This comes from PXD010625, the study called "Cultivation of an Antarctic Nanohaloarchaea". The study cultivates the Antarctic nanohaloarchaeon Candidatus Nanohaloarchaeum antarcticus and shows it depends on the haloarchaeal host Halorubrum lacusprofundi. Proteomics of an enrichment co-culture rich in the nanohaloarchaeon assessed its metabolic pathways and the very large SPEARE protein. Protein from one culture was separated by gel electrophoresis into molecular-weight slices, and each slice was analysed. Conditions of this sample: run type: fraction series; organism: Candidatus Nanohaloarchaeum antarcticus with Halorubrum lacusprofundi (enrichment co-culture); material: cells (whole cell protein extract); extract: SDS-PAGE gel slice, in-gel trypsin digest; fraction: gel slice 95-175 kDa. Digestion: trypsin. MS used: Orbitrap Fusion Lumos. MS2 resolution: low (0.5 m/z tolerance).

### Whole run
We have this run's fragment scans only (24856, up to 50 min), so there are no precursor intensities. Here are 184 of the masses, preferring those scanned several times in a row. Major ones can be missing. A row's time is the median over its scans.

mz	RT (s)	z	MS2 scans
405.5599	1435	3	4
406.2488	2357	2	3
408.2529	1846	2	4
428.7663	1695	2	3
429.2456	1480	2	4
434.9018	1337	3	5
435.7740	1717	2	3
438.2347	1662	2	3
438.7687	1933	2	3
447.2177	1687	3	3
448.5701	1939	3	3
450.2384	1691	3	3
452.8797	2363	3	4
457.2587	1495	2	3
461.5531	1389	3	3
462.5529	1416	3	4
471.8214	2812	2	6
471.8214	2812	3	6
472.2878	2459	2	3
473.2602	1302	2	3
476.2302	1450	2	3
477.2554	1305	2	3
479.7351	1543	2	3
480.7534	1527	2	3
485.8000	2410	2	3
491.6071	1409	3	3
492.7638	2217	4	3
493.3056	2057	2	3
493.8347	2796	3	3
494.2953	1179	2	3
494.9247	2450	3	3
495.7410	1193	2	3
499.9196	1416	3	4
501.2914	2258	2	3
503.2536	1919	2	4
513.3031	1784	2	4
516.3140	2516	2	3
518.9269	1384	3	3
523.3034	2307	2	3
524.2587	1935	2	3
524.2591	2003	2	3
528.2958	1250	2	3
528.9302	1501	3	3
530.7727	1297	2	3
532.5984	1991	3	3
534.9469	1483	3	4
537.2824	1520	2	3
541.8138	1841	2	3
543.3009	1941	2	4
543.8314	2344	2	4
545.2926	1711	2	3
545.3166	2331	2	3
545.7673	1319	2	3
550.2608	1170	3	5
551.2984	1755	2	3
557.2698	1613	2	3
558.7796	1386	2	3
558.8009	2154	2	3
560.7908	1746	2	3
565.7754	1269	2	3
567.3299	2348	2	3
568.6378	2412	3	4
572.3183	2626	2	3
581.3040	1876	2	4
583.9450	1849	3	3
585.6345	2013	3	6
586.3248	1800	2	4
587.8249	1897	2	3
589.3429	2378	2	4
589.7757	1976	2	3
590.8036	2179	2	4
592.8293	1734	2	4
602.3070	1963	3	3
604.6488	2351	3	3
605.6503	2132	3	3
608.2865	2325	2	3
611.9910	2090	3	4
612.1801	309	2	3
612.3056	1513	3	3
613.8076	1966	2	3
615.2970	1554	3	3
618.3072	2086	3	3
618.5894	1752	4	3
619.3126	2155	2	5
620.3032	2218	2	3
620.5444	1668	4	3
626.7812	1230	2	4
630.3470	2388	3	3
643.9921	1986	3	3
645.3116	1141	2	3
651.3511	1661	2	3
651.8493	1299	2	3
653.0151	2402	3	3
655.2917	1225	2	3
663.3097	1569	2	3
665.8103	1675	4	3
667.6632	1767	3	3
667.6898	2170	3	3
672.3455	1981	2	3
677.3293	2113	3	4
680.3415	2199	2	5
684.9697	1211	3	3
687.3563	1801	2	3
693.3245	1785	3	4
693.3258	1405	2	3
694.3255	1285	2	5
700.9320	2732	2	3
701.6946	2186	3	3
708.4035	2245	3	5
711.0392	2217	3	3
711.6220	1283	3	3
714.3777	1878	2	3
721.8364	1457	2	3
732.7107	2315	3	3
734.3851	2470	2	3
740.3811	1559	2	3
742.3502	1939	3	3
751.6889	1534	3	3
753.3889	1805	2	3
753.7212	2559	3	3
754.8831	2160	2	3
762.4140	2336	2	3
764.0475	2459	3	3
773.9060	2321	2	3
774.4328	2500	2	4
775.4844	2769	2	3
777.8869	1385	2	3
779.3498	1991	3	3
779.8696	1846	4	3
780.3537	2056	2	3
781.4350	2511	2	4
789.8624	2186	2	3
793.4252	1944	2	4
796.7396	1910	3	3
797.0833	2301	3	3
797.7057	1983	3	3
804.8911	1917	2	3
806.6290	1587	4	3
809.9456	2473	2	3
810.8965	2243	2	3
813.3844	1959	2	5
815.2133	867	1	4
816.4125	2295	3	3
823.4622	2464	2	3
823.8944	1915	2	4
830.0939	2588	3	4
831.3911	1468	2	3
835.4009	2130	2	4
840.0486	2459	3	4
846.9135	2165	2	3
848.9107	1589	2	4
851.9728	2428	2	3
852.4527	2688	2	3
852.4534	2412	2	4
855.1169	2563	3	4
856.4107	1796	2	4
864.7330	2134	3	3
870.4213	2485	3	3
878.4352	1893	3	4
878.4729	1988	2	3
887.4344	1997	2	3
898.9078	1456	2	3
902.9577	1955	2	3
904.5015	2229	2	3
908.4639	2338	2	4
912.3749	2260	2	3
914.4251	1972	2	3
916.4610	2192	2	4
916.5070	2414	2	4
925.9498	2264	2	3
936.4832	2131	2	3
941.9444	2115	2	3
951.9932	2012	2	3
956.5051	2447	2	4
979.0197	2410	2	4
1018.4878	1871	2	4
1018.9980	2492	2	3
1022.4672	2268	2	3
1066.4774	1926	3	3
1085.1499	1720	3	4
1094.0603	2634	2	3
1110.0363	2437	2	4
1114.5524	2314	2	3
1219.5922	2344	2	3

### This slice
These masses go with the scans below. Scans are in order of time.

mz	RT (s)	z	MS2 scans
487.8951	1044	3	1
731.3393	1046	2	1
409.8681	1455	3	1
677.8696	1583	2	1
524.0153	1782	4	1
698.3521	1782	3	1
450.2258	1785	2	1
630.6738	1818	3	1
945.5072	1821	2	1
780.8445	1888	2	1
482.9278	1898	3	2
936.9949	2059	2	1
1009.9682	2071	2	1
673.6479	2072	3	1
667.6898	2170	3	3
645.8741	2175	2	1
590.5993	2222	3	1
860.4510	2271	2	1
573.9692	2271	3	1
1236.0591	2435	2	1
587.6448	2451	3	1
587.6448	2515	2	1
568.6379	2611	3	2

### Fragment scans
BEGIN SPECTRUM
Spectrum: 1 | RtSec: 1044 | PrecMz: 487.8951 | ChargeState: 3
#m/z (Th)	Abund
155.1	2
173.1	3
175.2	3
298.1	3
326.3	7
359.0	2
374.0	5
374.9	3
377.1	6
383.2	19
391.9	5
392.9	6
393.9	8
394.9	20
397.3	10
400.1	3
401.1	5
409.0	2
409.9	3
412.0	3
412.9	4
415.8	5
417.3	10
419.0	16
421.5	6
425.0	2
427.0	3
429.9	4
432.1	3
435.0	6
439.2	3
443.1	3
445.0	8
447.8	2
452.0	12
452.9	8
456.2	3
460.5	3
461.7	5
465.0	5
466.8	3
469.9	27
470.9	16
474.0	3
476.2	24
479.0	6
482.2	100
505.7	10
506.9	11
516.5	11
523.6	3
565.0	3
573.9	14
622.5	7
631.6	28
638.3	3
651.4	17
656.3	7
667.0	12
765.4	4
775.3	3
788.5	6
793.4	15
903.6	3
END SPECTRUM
Proposed peptides:
#1 EADDKDHYANKR (99%)
Peak assignments: a2 (173.1), y1 (175.2), y9^3+ (383.2), y6^2+ (394.9), b7-H2O^2+ (397.3), y3 (417.3), y11^3+ (445.0), precursor-H2O^3+ (482.2), y8^2+ (516.5), y9^2+ (573.9), y10^2+ (631.6), y5 (651.4), y11^2+ (667.0), y6 (788.5), b7-H2O (793.4), y7 (903.6)

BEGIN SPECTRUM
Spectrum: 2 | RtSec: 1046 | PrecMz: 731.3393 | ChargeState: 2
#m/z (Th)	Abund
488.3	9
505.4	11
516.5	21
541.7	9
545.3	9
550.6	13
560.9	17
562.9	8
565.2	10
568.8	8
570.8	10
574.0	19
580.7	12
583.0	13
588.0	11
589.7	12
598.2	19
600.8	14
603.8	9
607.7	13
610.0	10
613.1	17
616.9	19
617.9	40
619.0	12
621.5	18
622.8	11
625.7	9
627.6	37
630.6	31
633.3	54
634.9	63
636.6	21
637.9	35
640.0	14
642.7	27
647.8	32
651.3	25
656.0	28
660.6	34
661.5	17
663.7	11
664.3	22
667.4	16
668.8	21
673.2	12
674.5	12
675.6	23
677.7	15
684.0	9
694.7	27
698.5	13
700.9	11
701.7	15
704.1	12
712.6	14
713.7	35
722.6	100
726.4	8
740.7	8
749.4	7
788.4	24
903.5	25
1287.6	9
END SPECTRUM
The same neutral mass as scan 1, at another charge and at about the same time. Recurring here: scan 1's y5, y6, y7, y8^2+ and y9^2+.
Proposed peptides:
#1 EADDKDHYANKR (99%)
Peak assignments: y4 (488.3), y8^2+ (516.5), y9^2+ (574.0), y5-H2O (633.3), y5 (651.3), precursor-H2O^2+ (722.6), y6 (788.4), y7 (903.5), b11 (1287.6)

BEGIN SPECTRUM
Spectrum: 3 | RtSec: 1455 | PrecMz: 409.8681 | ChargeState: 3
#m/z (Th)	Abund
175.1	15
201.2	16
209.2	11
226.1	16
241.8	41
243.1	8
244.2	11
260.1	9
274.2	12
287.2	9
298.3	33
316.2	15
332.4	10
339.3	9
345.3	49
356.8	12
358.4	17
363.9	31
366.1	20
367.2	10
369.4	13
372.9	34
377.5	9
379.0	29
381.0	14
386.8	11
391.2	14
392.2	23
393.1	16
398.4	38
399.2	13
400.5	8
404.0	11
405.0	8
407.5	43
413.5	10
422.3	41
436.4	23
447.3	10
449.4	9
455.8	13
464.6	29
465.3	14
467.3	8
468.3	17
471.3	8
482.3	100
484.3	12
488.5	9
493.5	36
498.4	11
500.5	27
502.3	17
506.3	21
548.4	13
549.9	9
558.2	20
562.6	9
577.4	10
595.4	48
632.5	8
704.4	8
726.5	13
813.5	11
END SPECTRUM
Proposed peptides:
#1 NQGDSMIHAVR (99%)
Peak assignments: y1 (175.1), b2-NH3 (226.1), y4^2+ (241.8), b2 or y6^3+ (243.1), y2 (274.2), y5^2+ (298.3), y3 (345.3), y6^2+ (363.9), y7^2+ (407.5), y4 (482.3), y9^2+ (493.5), b5 (502.3), y5 (595.4), y6 (726.5), y7 (813.5)

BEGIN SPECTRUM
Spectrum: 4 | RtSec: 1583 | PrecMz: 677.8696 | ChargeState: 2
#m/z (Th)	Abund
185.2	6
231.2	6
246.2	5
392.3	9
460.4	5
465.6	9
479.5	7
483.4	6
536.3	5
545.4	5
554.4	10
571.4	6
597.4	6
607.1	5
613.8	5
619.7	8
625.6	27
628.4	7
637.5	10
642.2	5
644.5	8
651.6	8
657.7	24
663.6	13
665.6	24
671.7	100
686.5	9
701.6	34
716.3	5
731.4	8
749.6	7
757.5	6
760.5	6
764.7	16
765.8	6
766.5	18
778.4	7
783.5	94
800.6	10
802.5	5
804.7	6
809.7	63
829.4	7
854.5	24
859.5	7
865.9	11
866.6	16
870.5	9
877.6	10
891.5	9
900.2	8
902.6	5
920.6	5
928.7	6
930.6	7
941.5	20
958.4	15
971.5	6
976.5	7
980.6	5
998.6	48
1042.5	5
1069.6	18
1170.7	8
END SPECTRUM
Proposed peptides:
#1 LATAGSAPPEATIR (99%)
Peak assignments: b2 (185.2), y7^2+ (392.3), y4 (460.4), b6-H2O (483.4), b7-H2O (554.4), y5-H2O (571.4), y6 (686.5), b9 (766.5), y7 (783.5), y8 (854.5), b10-H2O (877.6), y9 (941.5), y10-H2O (980.6), y10 (998.6), y11 (1069.6), y12 (1170.7)

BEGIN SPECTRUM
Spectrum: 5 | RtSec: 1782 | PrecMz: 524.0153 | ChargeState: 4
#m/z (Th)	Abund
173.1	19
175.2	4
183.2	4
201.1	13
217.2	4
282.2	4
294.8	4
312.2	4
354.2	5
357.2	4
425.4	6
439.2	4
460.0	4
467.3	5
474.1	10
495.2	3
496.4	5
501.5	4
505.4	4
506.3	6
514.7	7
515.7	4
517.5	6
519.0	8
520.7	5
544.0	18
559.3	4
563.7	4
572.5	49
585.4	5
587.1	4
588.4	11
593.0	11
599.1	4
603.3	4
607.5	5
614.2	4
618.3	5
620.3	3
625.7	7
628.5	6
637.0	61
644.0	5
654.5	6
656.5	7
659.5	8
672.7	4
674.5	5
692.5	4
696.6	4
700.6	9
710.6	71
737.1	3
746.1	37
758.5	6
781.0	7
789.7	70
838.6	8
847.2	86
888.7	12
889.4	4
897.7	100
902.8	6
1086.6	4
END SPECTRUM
Proposed peptides:
#1 VTVTDSAFEGGRDGIYLHR (99%)
Peak assignments: a2 (173.1), y1 (175.2), b2-H2O (183.2), b2 (201.1), b3-H2O (282.2), y2 (312.2), y3 (425.4), y12^3+ (474.1), y9^2+ (544.0), y10^2+ (572.5), b6-H2O (585.4), y4 (588.4), y16-H2O^3+ or y16-NH3^3+ (593.0), b6 (603.3), y11^2+ (637.0), b7 (674.5), y12^2+ (710.6), y13^2+ (746.1), y6 (758.5), y14^2+ (789.7), y15^2+ (847.2), y16-H2O^2+ (888.7), y16^2+ (897.7), y9 (1086.6)

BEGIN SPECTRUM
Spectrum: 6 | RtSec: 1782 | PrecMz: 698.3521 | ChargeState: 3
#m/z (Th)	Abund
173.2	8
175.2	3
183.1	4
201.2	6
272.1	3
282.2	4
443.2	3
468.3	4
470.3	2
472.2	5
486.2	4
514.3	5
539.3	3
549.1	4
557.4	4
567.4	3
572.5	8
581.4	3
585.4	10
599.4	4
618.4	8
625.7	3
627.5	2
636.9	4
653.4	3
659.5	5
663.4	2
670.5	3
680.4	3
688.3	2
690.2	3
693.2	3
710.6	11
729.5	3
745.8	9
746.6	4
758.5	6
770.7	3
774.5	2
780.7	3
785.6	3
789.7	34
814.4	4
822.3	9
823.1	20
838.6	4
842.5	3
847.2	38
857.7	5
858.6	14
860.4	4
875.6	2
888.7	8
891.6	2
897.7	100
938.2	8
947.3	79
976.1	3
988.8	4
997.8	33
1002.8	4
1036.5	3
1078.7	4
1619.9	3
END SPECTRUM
Same neutral mass as scan 5, in a different charge state and at about the same time. Recurring here: that scan's y6, y10^2+, y11^2+, y12^2+, y13^2+, y14^2+, y15^2+ and y16^2+.
Proposed peptides:
#1 VTVTDSAFEGGRDGIYLHR (99%)
Peak assignments: a2 (173.2), y1 (175.2), b2-H2O (183.1), b2 (201.2), a3 (272.1), b3-H2O (282.2), y10^2+ (572.5), b6-H2O (585.4), y11^2+ (636.9), y12^2+ (710.6), y13^2+ (745.8), y6 (758.5), y14^2+ (789.7), y15^2+ (847.2), b17^2+ (891.6), y16^2+ (897.7), y17-H2O^2+ (938.2), y17^2+ (947.3), y18^2+ (997.8)

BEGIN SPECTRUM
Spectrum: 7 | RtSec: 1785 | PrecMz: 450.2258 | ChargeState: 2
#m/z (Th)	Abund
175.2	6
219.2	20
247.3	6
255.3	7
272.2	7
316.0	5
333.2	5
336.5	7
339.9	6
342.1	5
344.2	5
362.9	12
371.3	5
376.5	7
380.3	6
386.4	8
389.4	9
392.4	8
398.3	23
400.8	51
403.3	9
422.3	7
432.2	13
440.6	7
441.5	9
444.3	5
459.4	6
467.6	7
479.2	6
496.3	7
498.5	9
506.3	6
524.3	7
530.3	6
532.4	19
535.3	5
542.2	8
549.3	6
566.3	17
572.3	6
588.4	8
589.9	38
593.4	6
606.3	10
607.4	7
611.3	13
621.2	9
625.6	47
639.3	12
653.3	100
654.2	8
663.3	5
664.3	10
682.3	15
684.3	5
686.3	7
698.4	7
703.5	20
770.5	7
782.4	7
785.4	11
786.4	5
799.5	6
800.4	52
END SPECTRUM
Proposed peptides:
#1 VFSYMPR (99%)
Peak assignments: y1 (175.2), a2 (219.2), b2 (247.3), y2 (272.2), y6^2+ (400.8), y3 (403.3), precursor-H2O^2+ (441.5), b4-H2O (479.2), y4-NH3 (549.3), y4 (566.3), y5 (653.3), y5 iso1 (654.2), y6-H2O (782.4), y6 (800.4)

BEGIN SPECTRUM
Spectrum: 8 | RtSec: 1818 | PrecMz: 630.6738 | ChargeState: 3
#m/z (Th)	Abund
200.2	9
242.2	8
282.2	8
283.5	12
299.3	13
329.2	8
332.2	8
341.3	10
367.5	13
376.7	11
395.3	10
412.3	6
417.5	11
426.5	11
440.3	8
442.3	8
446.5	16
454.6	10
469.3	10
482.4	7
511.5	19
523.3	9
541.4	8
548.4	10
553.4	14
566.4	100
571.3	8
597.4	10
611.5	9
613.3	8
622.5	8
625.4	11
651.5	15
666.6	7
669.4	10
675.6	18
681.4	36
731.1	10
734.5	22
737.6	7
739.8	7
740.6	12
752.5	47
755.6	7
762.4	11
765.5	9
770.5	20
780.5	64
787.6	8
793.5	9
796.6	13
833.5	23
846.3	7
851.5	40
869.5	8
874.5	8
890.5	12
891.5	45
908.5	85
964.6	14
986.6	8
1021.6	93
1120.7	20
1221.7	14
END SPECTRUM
Proposed peptides:
#1 QAVLEGATVIQVDPHANK (99%)
Peak assignments: b2 (200.2), b3-NH3 (282.2), b3 (299.3), y3 (332.2), y6^2+ or y9^3+ (341.3), b4-NH3 (395.3), b4 (412.3), b9-H2O^2+ (426.5), y4 (469.3), y9^2+ (511.5), b5-H2O (523.3), b5 (541.4), y5-H2O (548.4), y5 (566.4), y11^2+ (611.5), b7-H2O (651.5), y13-H2O^2+ (666.6), b7 (669.4), y13^2+ (675.6), y6 (681.4), y14^2+ (739.8), b8-H2O (752.5), y7-H2O (762.4), b8 (770.5), y7 (780.5), y15-H2O^2+ (787.6), y15^2+ (796.6), y16^2+ (846.3), b9-H2O (851.5), b9 (869.5), y8-H2O (890.5), y8-NH3 (891.5), y8 (908.5), b10-H2O (964.6), y9 (1021.6), y10 (1120.7), y11 (1221.7)

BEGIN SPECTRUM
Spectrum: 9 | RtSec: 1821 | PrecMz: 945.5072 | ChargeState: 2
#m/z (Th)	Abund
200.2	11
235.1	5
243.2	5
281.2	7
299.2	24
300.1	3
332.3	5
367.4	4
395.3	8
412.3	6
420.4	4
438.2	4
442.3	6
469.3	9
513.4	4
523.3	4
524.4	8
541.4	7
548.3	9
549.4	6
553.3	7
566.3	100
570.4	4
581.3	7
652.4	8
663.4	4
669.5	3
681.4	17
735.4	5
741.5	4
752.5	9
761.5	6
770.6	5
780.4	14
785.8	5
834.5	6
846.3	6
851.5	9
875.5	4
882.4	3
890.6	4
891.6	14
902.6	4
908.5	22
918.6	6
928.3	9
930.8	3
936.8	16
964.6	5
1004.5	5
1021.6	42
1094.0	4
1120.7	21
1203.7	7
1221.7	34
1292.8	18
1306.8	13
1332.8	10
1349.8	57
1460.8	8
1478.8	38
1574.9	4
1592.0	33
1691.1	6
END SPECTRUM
The same neutral mass as scan 8, at another charge and at about the same time. The peaks in common include that scan's y4, y5, y6, y7, y8, y9, y10 and y11.
Proposed peptides:
#1 QAVLEGATVIQVDPHANK (99%)
Peak assignments: b2 (200.2), y2-H2O (243.2), b3-H2O (281.2), b3 (299.2), y3 (332.3), b4-NH3 (395.3), b4 (412.3), y4 (469.3), a5 (513.4), b5-H2O (523.3), b5-NH3 (524.4), b5 (541.4), y5-H2O (548.3), y5 (566.3), a6 (570.4), b6-NH3 (581.3), b7-NH3 (652.4), y6-H2O (663.4), b7 (669.5), y6 (681.4), b8-H2O (752.5), b8 (770.6), y7 (780.4), b9-H2O (851.5), y8-H2O (890.6), y8-NH3 (891.6), y8 (908.5), precursor-H2O^2+ (936.8), b10-H2O (964.6), y9-NH3 (1004.5), y9 (1021.6), y10 (1120.7), y11-H2O (1203.7), y11 (1221.7), y12 (1292.8), b13-H2O (1306.8), y13-NH3 (1332.8), y13 (1349.8), y14-H2O (1460.8), y14 (1478.8), y15-NH3 (1574.9), y15 (1592.0), y16 (1691.1)

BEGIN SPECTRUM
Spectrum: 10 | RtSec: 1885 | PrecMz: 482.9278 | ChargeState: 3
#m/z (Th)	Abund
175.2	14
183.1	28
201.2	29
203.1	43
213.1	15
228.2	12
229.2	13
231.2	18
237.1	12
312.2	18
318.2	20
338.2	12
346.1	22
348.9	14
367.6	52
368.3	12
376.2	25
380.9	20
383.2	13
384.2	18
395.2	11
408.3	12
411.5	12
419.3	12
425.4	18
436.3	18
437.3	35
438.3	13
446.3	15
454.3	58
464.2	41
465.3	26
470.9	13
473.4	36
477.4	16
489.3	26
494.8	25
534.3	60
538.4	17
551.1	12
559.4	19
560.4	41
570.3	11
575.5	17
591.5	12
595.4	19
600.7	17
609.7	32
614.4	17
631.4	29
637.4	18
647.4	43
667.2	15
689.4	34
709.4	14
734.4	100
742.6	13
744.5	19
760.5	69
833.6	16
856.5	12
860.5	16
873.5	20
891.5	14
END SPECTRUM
Proposed peptides:
#1 EVTEDIAEALKTK (99%)
Peak assignments: b2 (229.2), y3 (376.2), y7^2+ (380.9), y8^2+ (437.3), y4 (489.3), y9^2+ (494.8), y10^2+ (559.4), y5 (560.4), y11^2+ (609.7), y6 (689.4), y7 (760.5), y8 (873.5)

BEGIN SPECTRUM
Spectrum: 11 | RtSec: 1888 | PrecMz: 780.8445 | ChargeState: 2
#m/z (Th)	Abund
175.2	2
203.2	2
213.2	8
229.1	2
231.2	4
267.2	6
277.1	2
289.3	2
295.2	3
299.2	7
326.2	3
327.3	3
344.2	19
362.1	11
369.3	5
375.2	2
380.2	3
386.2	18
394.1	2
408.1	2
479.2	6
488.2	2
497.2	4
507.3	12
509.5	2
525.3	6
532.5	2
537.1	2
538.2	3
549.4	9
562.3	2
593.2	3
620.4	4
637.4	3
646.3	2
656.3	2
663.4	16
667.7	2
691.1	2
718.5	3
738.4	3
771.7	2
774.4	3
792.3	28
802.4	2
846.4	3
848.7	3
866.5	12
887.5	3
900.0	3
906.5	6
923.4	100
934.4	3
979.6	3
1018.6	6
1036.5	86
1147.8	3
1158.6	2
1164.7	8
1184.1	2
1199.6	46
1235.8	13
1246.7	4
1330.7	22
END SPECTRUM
Proposed peptides:
#1 ETMYIMENYPNR (99%)
Peak assignments: y1 (175.2), a2 (203.2), b2-H2O (213.2), b2 (231.2), y2 (289.3), b3-H2O (344.2), b3 (362.1), y3-NH3 (369.3), y3 (386.2), a4 (497.2), b4-H2O (507.3), b4 (525.3), y4 (549.4), b5-H2O (620.4), y5-NH3 (646.3), y5 (663.4), y6-H2O (774.4), y6 (792.3), y7 (923.4), y8-H2O (1018.6), y8 (1036.5), b9-NH3 (1158.6), y9 (1199.6), y10 (1330.7)

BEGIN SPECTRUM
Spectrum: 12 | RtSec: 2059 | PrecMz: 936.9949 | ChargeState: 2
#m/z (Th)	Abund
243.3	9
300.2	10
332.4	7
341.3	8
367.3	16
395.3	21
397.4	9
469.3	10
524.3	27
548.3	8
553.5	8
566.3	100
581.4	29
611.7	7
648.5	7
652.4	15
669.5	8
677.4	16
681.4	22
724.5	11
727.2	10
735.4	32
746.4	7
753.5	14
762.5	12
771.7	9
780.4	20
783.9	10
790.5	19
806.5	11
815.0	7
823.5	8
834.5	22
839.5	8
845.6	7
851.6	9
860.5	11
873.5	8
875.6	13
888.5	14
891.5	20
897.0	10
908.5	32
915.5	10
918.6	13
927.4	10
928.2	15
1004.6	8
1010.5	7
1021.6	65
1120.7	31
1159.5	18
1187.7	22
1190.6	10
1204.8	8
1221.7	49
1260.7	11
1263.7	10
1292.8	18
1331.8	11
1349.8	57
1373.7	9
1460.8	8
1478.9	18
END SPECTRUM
Compared with scan 8, the neutral mass is about 17.02 Da lighter. Shared peaks include that scan's y5, y6, y7, y8, y9, y10, y11 and y11^2+. Shifted by that mass: that scan's b4 to 395.3, b5 to 524.3, b7 to 652.4, b8 to 753.5.
Proposed peptides:
#1 (pyro)-QAVLEGATVIQVDPHANK (99%)
Peak assignments: y2-H2O (243.3), y3 (332.4), a4 (367.3), b4 (395.3), y4 (469.3), b5 (524.3), y5-H2O (548.3), a6 (553.5), y5 (566.3), b6 (581.4), y11^2+ (611.7), b7 (652.4), y6 (681.4), b8-H2O (735.4), b8 (753.5), y7-H2O (762.5), y7 (780.4), b9-H2O (834.5), y8-NH3 (891.5), y8 (908.5), precursor-H2O^2+ (928.2), y9-NH3 (1004.6), y9 (1021.6), y10 (1120.7), y11-NH3 (1204.8), y11 (1221.7), y12 (1292.8), y13-H2O (1331.8), y13 (1349.8), y14-H2O (1460.8), y14 (1478.9)

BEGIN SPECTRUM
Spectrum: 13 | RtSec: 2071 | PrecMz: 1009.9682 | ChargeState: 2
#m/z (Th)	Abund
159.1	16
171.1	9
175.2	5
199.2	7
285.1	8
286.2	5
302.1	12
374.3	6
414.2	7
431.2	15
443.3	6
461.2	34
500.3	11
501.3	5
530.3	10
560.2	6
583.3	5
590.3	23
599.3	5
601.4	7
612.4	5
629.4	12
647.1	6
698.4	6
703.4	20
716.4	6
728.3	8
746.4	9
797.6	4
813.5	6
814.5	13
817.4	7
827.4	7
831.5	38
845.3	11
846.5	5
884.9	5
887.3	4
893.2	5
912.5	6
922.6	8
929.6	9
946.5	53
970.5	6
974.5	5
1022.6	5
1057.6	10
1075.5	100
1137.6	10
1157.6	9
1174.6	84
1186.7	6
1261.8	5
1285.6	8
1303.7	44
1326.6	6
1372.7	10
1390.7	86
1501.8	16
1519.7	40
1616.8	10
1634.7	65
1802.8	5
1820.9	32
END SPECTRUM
Proposed peptides:
#1 VVWDESEVEDQLESAQR (99%)
Peak assignments: W immonium (159.1), a2 (171.1), y1 (175.2), b2 (199.2), y3 (374.3), y4-H2O (443.3), y4 (461.2), b4 (500.3), b4 iso1 (501.3), y5 (590.3), a5 (601.4), b5-NH3 (612.4), b5 (629.4), b6-H2O (698.4), y6 (703.4), b6 (716.4), y7-H2O (813.5), y7-NH3 (814.5), a7 (817.4), b7-H2O (827.4), y7 (831.5), b7 (845.3), y8-NH3 (929.6), y8 (946.5), y9-H2O (1057.6), y9 (1075.5), y10-NH3 (1157.6), y10 (1174.6), y11-H2O (1285.6), y11 (1303.7), y12-H2O (1372.7), y12 (1390.7), y13-H2O (1501.8), y13 (1519.7), y14-H2O (1616.8), y14 (1634.7), y15-H2O (1802.8), y15 (1820.9)

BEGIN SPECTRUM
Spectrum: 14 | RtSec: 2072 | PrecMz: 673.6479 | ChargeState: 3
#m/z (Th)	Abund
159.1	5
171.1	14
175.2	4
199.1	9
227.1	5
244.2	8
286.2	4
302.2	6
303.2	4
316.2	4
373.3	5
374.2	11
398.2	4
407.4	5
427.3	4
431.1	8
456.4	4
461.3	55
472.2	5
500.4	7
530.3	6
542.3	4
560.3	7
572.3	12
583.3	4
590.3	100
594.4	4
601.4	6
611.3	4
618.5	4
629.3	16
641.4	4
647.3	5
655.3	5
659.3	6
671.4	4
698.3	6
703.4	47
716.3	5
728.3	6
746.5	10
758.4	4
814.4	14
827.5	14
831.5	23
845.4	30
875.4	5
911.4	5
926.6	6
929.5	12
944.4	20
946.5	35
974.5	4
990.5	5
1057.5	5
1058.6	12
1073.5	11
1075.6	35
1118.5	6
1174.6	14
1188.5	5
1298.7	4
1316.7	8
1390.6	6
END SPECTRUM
The same neutral mass as scan 13, in a different charge state and at about the same time. Recurring here: scan 13's y4, y5, y6, y7, y8, y9, y10 and y12.
Proposed peptides:
#1 VVWDESEVEDQLESAQR (99%)
Peak assignments: W immonium (159.1), a2 (171.1), y1 (175.2), b2 (199.1), y2-NH3 (286.2), y3 (374.2), y4 (461.3), b4 (500.4), y5-H2O (572.3), y5 (590.3), a5 (601.4), b5-H2O (611.3), b5 (629.3), b6-H2O (698.3), y6 (703.4), b6 (716.3), y7-NH3 or b14-H2O^2+ (814.4), b7-H2O (827.5), y7 (831.5), b7 (845.4), y8-NH3 (929.5), b8 (944.4), y8 (946.5), y9-H2O (1057.5), y9-NH3 (1058.6), b9 (1073.5), y9 (1075.6), y10 (1174.6), b10 (1188.5), b11-H2O (1298.7), b11 (1316.7), y12 (1390.6)

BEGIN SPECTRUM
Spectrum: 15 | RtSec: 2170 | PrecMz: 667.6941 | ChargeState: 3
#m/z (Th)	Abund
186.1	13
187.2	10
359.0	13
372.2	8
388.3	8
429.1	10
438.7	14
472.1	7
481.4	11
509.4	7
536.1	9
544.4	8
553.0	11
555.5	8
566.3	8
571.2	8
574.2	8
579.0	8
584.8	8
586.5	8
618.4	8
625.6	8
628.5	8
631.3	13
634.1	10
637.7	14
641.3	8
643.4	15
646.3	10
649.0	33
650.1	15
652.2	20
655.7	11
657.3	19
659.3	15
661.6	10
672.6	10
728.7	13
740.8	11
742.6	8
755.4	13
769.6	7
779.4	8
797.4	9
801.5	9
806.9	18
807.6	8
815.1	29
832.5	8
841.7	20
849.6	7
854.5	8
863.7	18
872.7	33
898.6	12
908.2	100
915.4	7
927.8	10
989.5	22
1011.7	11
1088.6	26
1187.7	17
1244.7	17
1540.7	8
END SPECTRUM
Proposed peptides:
#1 GKADGDLVSELLREEIQK at M+1 (99%)
Peak assignments: b2 (186.1), b4 (372.2), y3 (388.3), b5 (429.1), b6 (544.4), y5-H2O (628.5), y5 (646.3), b7 (657.3), precursor-H2O^3+ (661.6), y11^2+ (672.6), b14^2+ (742.6), b15^2+ (806.9), y14^2+ (815.1), b16-H2O^2+ (854.5), b16^2+ or y15-H2O^2+ (863.7), y15^2+ (872.7), y7-NH3 (898.6), y16^2+ (908.2), y7 (915.4), b17^2+ (927.8), y10 (1244.7)

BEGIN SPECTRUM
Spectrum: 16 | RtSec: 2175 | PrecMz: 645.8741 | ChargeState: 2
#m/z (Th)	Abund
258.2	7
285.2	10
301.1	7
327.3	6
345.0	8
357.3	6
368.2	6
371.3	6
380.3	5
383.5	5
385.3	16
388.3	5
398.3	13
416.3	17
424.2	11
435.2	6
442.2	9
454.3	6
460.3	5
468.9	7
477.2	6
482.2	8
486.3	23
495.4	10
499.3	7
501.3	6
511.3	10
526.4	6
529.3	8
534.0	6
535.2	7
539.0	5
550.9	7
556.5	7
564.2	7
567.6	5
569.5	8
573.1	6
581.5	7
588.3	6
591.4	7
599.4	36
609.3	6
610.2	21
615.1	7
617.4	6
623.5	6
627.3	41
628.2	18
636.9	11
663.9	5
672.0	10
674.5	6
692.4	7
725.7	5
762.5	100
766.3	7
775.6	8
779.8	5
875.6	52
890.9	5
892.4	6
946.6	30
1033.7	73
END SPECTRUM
Proposed peptides:
#1 SGISALYITPLR (99%)
Peak assignments: b3 (258.2), b4-H2O (327.3), y3 (385.3), a5 (388.3), b5-H2O (398.3), b5 (416.3), y4 (486.3), a6 (501.3), b6-H2O (511.3), b6 (529.3), y5-H2O (581.5), y5 (599.4), precursor-H2O^2+ (636.9), b7-H2O (674.5), b7 (692.4), y6 (762.5), y7 (875.6), y8 (946.6), y9 (1033.7)

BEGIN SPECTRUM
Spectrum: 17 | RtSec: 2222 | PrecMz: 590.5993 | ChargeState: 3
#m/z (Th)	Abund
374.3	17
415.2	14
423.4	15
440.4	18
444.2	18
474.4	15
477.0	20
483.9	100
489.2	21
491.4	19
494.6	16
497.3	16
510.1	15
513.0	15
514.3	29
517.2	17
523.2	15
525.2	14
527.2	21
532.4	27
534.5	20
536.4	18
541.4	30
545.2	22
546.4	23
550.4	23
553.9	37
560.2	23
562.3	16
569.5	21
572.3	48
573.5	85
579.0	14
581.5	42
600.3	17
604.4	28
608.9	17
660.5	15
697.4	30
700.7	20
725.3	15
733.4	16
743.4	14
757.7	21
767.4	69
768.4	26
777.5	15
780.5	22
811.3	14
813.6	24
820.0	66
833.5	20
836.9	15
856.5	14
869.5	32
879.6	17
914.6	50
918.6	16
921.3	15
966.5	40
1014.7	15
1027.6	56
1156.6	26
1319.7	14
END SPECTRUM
Proposed peptides:
#1 MGDFYELFYDDARK (99%)
Peak assignments: y3 (374.3), y4 (489.2), y8^2+ (514.3), y9^2+ (579.0), y5 (604.4), y10^2+ (660.5), b6-H2O or b12-H2O^2+ (725.3), b6 (743.4), y6 (767.4), y6 iso1 (768.4), y13^2+ (820.0), b7 (856.5), y7 (914.6), y8 (1027.6), y9 (1156.6), y10 (1319.7)

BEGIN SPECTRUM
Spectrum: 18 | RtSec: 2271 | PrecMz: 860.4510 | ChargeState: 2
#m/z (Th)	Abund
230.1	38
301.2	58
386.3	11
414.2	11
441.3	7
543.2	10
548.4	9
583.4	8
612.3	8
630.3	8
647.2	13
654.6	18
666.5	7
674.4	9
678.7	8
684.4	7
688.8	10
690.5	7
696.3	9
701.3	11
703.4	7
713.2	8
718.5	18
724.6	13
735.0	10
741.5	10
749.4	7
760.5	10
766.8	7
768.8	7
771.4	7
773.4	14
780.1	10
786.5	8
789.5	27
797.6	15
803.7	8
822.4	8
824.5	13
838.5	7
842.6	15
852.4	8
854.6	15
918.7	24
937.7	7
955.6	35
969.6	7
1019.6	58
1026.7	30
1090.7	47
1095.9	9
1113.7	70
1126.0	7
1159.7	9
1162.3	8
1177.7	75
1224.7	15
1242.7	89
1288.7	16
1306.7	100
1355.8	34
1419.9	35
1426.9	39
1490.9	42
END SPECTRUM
Proposed peptides:
#1 TQAIESATEAAVM(ox)ILR (50%)
#2 TQAIESATEAAVM(ox)LLR (50%)
These differ only by I and L, which have the same mass.
Peak assignments, assuming the first: b2 (230.1), b3 (301.2), a4 (386.3), b4 (414.2), b5 (543.2), y4 (548.4), b6-H2O (612.3), b6 (630.3), b7-NH3 (684.4), b7 (701.3), y6 (718.5), y7-H2O (771.4), y7 (789.5), y8 (918.7), y9 (1019.6), y10 (1090.7), y11-H2O (1159.7), y11 (1177.7), y12-H2O (1288.7), y12 (1306.7), y13 (1419.9), y14 (1490.9)

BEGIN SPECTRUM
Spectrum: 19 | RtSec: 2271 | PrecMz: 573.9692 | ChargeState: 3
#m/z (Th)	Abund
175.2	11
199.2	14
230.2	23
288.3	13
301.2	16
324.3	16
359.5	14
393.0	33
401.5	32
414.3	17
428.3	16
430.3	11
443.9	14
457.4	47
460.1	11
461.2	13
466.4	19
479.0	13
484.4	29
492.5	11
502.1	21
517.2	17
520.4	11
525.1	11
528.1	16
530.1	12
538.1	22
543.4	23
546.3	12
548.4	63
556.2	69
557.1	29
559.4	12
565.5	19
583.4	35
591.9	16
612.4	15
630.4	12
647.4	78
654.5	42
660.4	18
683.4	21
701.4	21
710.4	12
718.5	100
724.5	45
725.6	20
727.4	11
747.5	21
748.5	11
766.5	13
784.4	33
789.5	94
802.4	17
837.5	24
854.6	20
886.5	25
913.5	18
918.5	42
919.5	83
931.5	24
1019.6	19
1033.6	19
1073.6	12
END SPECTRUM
Proposed peptides:
#1 TQAIESATEAAVM(ox)ILR (50%)
#2 TQAIESATEAAVM(ox)LLR (50%)
These differ only by I and L, which have the same mass.
Peak assignments, assuming the first: y1 (175.2), b2 (230.2), y2 (288.3), b3 (301.2), y5^2+ (324.3), b8-H2O^2+ (393.0), y3 (401.5), b4 (414.3), b9-H2O^2+ (457.4), y8^2+ (460.1), b9^2+ (466.4), b10^2+ or y9-NH3^2+ (502.1), b5 (543.4), y4 (548.4), b6-H2O (612.4), b6 (630.4), y5 (647.4), b13^2+ (660.4), b7-H2O (683.4), b7 (701.4), y13^2+ (710.4), y6 (718.5), b8-H2O (784.4), y7 (789.5), b8 (802.4), b9-H2O (913.5), y8 (918.5), b9 (931.5), y9 (1019.6), b11 (1073.6)

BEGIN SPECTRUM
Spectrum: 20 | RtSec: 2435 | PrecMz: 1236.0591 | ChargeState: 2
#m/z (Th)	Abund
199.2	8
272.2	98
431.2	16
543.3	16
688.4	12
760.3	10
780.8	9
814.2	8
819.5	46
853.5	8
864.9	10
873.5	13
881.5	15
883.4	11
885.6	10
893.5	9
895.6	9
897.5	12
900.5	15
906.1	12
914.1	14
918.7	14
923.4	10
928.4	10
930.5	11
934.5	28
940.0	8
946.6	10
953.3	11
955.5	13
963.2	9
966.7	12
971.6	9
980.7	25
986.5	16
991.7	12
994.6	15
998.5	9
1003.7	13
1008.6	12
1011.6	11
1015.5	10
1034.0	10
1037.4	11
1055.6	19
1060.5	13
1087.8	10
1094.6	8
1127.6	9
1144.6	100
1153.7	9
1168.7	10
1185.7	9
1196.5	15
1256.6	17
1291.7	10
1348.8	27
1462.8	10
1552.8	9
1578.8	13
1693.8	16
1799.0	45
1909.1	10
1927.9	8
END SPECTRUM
Proposed peptides:
#1 IITADTYDDDGFPIDMGLMDPR (99%)
Peak assignments: a2 (199.2), y2 (272.2), y6 (688.4), y7 (819.5), b8 (893.5), y8 (934.5), b9 (1008.6), y10-NH3 (1127.6), y10 (1144.6), y11 (1291.7), y12 (1348.8), y14 (1578.8), y15 (1693.8)

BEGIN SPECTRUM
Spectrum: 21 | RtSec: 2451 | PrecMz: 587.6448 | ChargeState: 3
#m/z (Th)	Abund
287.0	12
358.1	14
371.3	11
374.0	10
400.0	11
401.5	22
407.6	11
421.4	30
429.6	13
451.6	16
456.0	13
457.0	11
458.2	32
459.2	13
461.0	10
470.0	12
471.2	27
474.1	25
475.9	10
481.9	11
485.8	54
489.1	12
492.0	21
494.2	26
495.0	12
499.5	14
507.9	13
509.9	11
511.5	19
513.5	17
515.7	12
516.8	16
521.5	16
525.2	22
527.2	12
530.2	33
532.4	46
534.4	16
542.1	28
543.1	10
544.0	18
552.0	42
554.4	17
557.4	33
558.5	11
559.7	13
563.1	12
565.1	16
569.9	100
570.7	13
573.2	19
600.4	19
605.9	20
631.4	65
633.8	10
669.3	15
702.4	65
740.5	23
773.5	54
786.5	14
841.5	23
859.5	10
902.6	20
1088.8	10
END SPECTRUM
Proposed peptides:
#1 (cam)-TQAIESATEAAVMILR (35%)
#2 (cam)-TQAIESATEAAVMLLR (35%)
These differ only by I and L, which have the same mass.
Peak assignments, assuming the first: b8-H2O^2+ (421.4), b9-H2O^2+ (485.8), b10-H2O^2+ (521.5), b10^2+ (530.2), y4 (532.4), b5 (600.4), y5 (631.4), y6 (702.4), y7 (773.5), b8-H2O (841.5), b8 (859.5), y8 (902.6)

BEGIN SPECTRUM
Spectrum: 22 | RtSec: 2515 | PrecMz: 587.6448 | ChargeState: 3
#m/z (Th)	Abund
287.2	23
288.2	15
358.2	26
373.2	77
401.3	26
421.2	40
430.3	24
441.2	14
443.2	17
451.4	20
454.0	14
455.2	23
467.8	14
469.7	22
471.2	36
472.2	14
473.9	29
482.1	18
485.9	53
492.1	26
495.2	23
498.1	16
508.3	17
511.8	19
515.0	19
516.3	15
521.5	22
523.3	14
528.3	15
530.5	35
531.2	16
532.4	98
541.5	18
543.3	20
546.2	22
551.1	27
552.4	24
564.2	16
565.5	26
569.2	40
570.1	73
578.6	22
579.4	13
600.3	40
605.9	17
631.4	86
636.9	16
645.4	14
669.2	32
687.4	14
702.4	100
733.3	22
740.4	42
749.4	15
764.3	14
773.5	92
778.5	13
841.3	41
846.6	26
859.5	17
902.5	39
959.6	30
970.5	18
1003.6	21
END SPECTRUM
Proposed peptides:
#1 (cam)-TQAIESATEAAVMILR (35%)
#2 (cam)-TQAIESATEAAVMLLR (35%)
These differ only by I and L, which have the same mass.
Peak assignments, assuming the first: b2 (287.2), y2 (288.2), b3 (358.2), y3 (401.3), b8-H2O^2+ (421.2), b8^2+ (430.3), b4 (471.2), b4 iso1 (472.2), b9-H2O^2+ (485.9), b9^2+ (495.2), b10-H2O^2+ (521.5), b10^2+ (530.5), y4 (532.4), b5 (600.3), y5 (631.4), b6 (687.4), y6 (702.4), b7-H2O (740.4), y7 (773.5), b8 (859.5), y8 (902.5), y9 (1003.6)

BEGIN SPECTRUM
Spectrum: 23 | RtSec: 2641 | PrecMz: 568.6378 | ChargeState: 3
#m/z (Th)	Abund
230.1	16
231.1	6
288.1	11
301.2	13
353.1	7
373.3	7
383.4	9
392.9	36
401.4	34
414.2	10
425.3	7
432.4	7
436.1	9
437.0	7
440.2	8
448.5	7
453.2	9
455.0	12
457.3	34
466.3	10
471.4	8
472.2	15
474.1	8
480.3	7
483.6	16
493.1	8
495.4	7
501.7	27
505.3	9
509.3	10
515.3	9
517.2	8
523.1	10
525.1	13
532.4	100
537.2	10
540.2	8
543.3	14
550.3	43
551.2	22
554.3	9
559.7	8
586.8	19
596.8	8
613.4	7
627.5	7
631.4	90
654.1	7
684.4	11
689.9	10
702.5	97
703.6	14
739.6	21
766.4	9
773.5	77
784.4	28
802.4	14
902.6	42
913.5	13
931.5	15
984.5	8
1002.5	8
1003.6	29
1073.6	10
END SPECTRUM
Proposed peptides:
#1 TQAIESATEAAVMILR (50%)
#2 TQAIESATEAAVMLLR (50%)
These differ only by I and L, which have the same mass.
Peak assignments, assuming the first: b2 (230.1), y2 (288.1), b3 (301.2), b8-H2O^2+ (392.9), y3 (401.4), b4 (414.2), b9-H2O^2+ (457.3), b9^2+ (466.3), b10^2+ (501.7), y4-NH3 or a5 (515.3), y4 (532.4), b11^2+ (537.2), b5 (543.3), b12^2+ (586.8), y5 (631.4), b7-NH3 or y6-H2O (684.4), y6 (702.5), y6 iso1 (703.6), y7 (773.5), b8-H2O (784.4), b8 (802.4), y8 (902.6), b9-H2O (913.5), b9 (931.5), b10-H2O (984.5), b10 (1002.5), y9 (1003.6), b11 (1073.6)

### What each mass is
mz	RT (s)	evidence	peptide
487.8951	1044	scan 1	EADDKDHYANKR
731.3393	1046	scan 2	EADDKDHYANKR
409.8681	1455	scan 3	NQGDSMIHAVR
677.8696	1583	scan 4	LATAGSAPPEATIR
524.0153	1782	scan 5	VTVTDSAFEGGRDGIYLHR
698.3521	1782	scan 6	VTVTDSAFEGGRDGIYLHR
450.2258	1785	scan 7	VFSYMPR
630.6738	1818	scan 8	QAVLEGATVIQVDPHANK
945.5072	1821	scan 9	QAVLEGATVIQVDPHANK
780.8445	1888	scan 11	ETMYIMENYPNR
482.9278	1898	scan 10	EVTEDIAEALKTK
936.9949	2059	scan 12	(pyro)-QAVLEGATVIQVDPHANK
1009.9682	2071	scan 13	VVWDESEVEDQLESAQR
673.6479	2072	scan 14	VVWDESEVEDQLESAQR
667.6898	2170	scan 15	GKADGDLVSELLREEIQK at M+1
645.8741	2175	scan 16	SGISALYITPLR
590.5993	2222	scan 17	MGDFYELFYDDARK
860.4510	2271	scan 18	TQAIESATEAAVM(ox)ILR (I or L uncertain)
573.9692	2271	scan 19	TQAIESATEAAVM(ox)ILR (I or L uncertain)
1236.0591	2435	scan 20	IITADTYDDDGFPIDMGLMDPR
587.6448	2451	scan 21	(cam)-TQAIESATEAAVMILR (only a guess)
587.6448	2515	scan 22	(cam)-TQAIESATEAAVMILR (only a guess)
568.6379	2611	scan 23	TQAIESATEAAVMILR (I or L uncertain)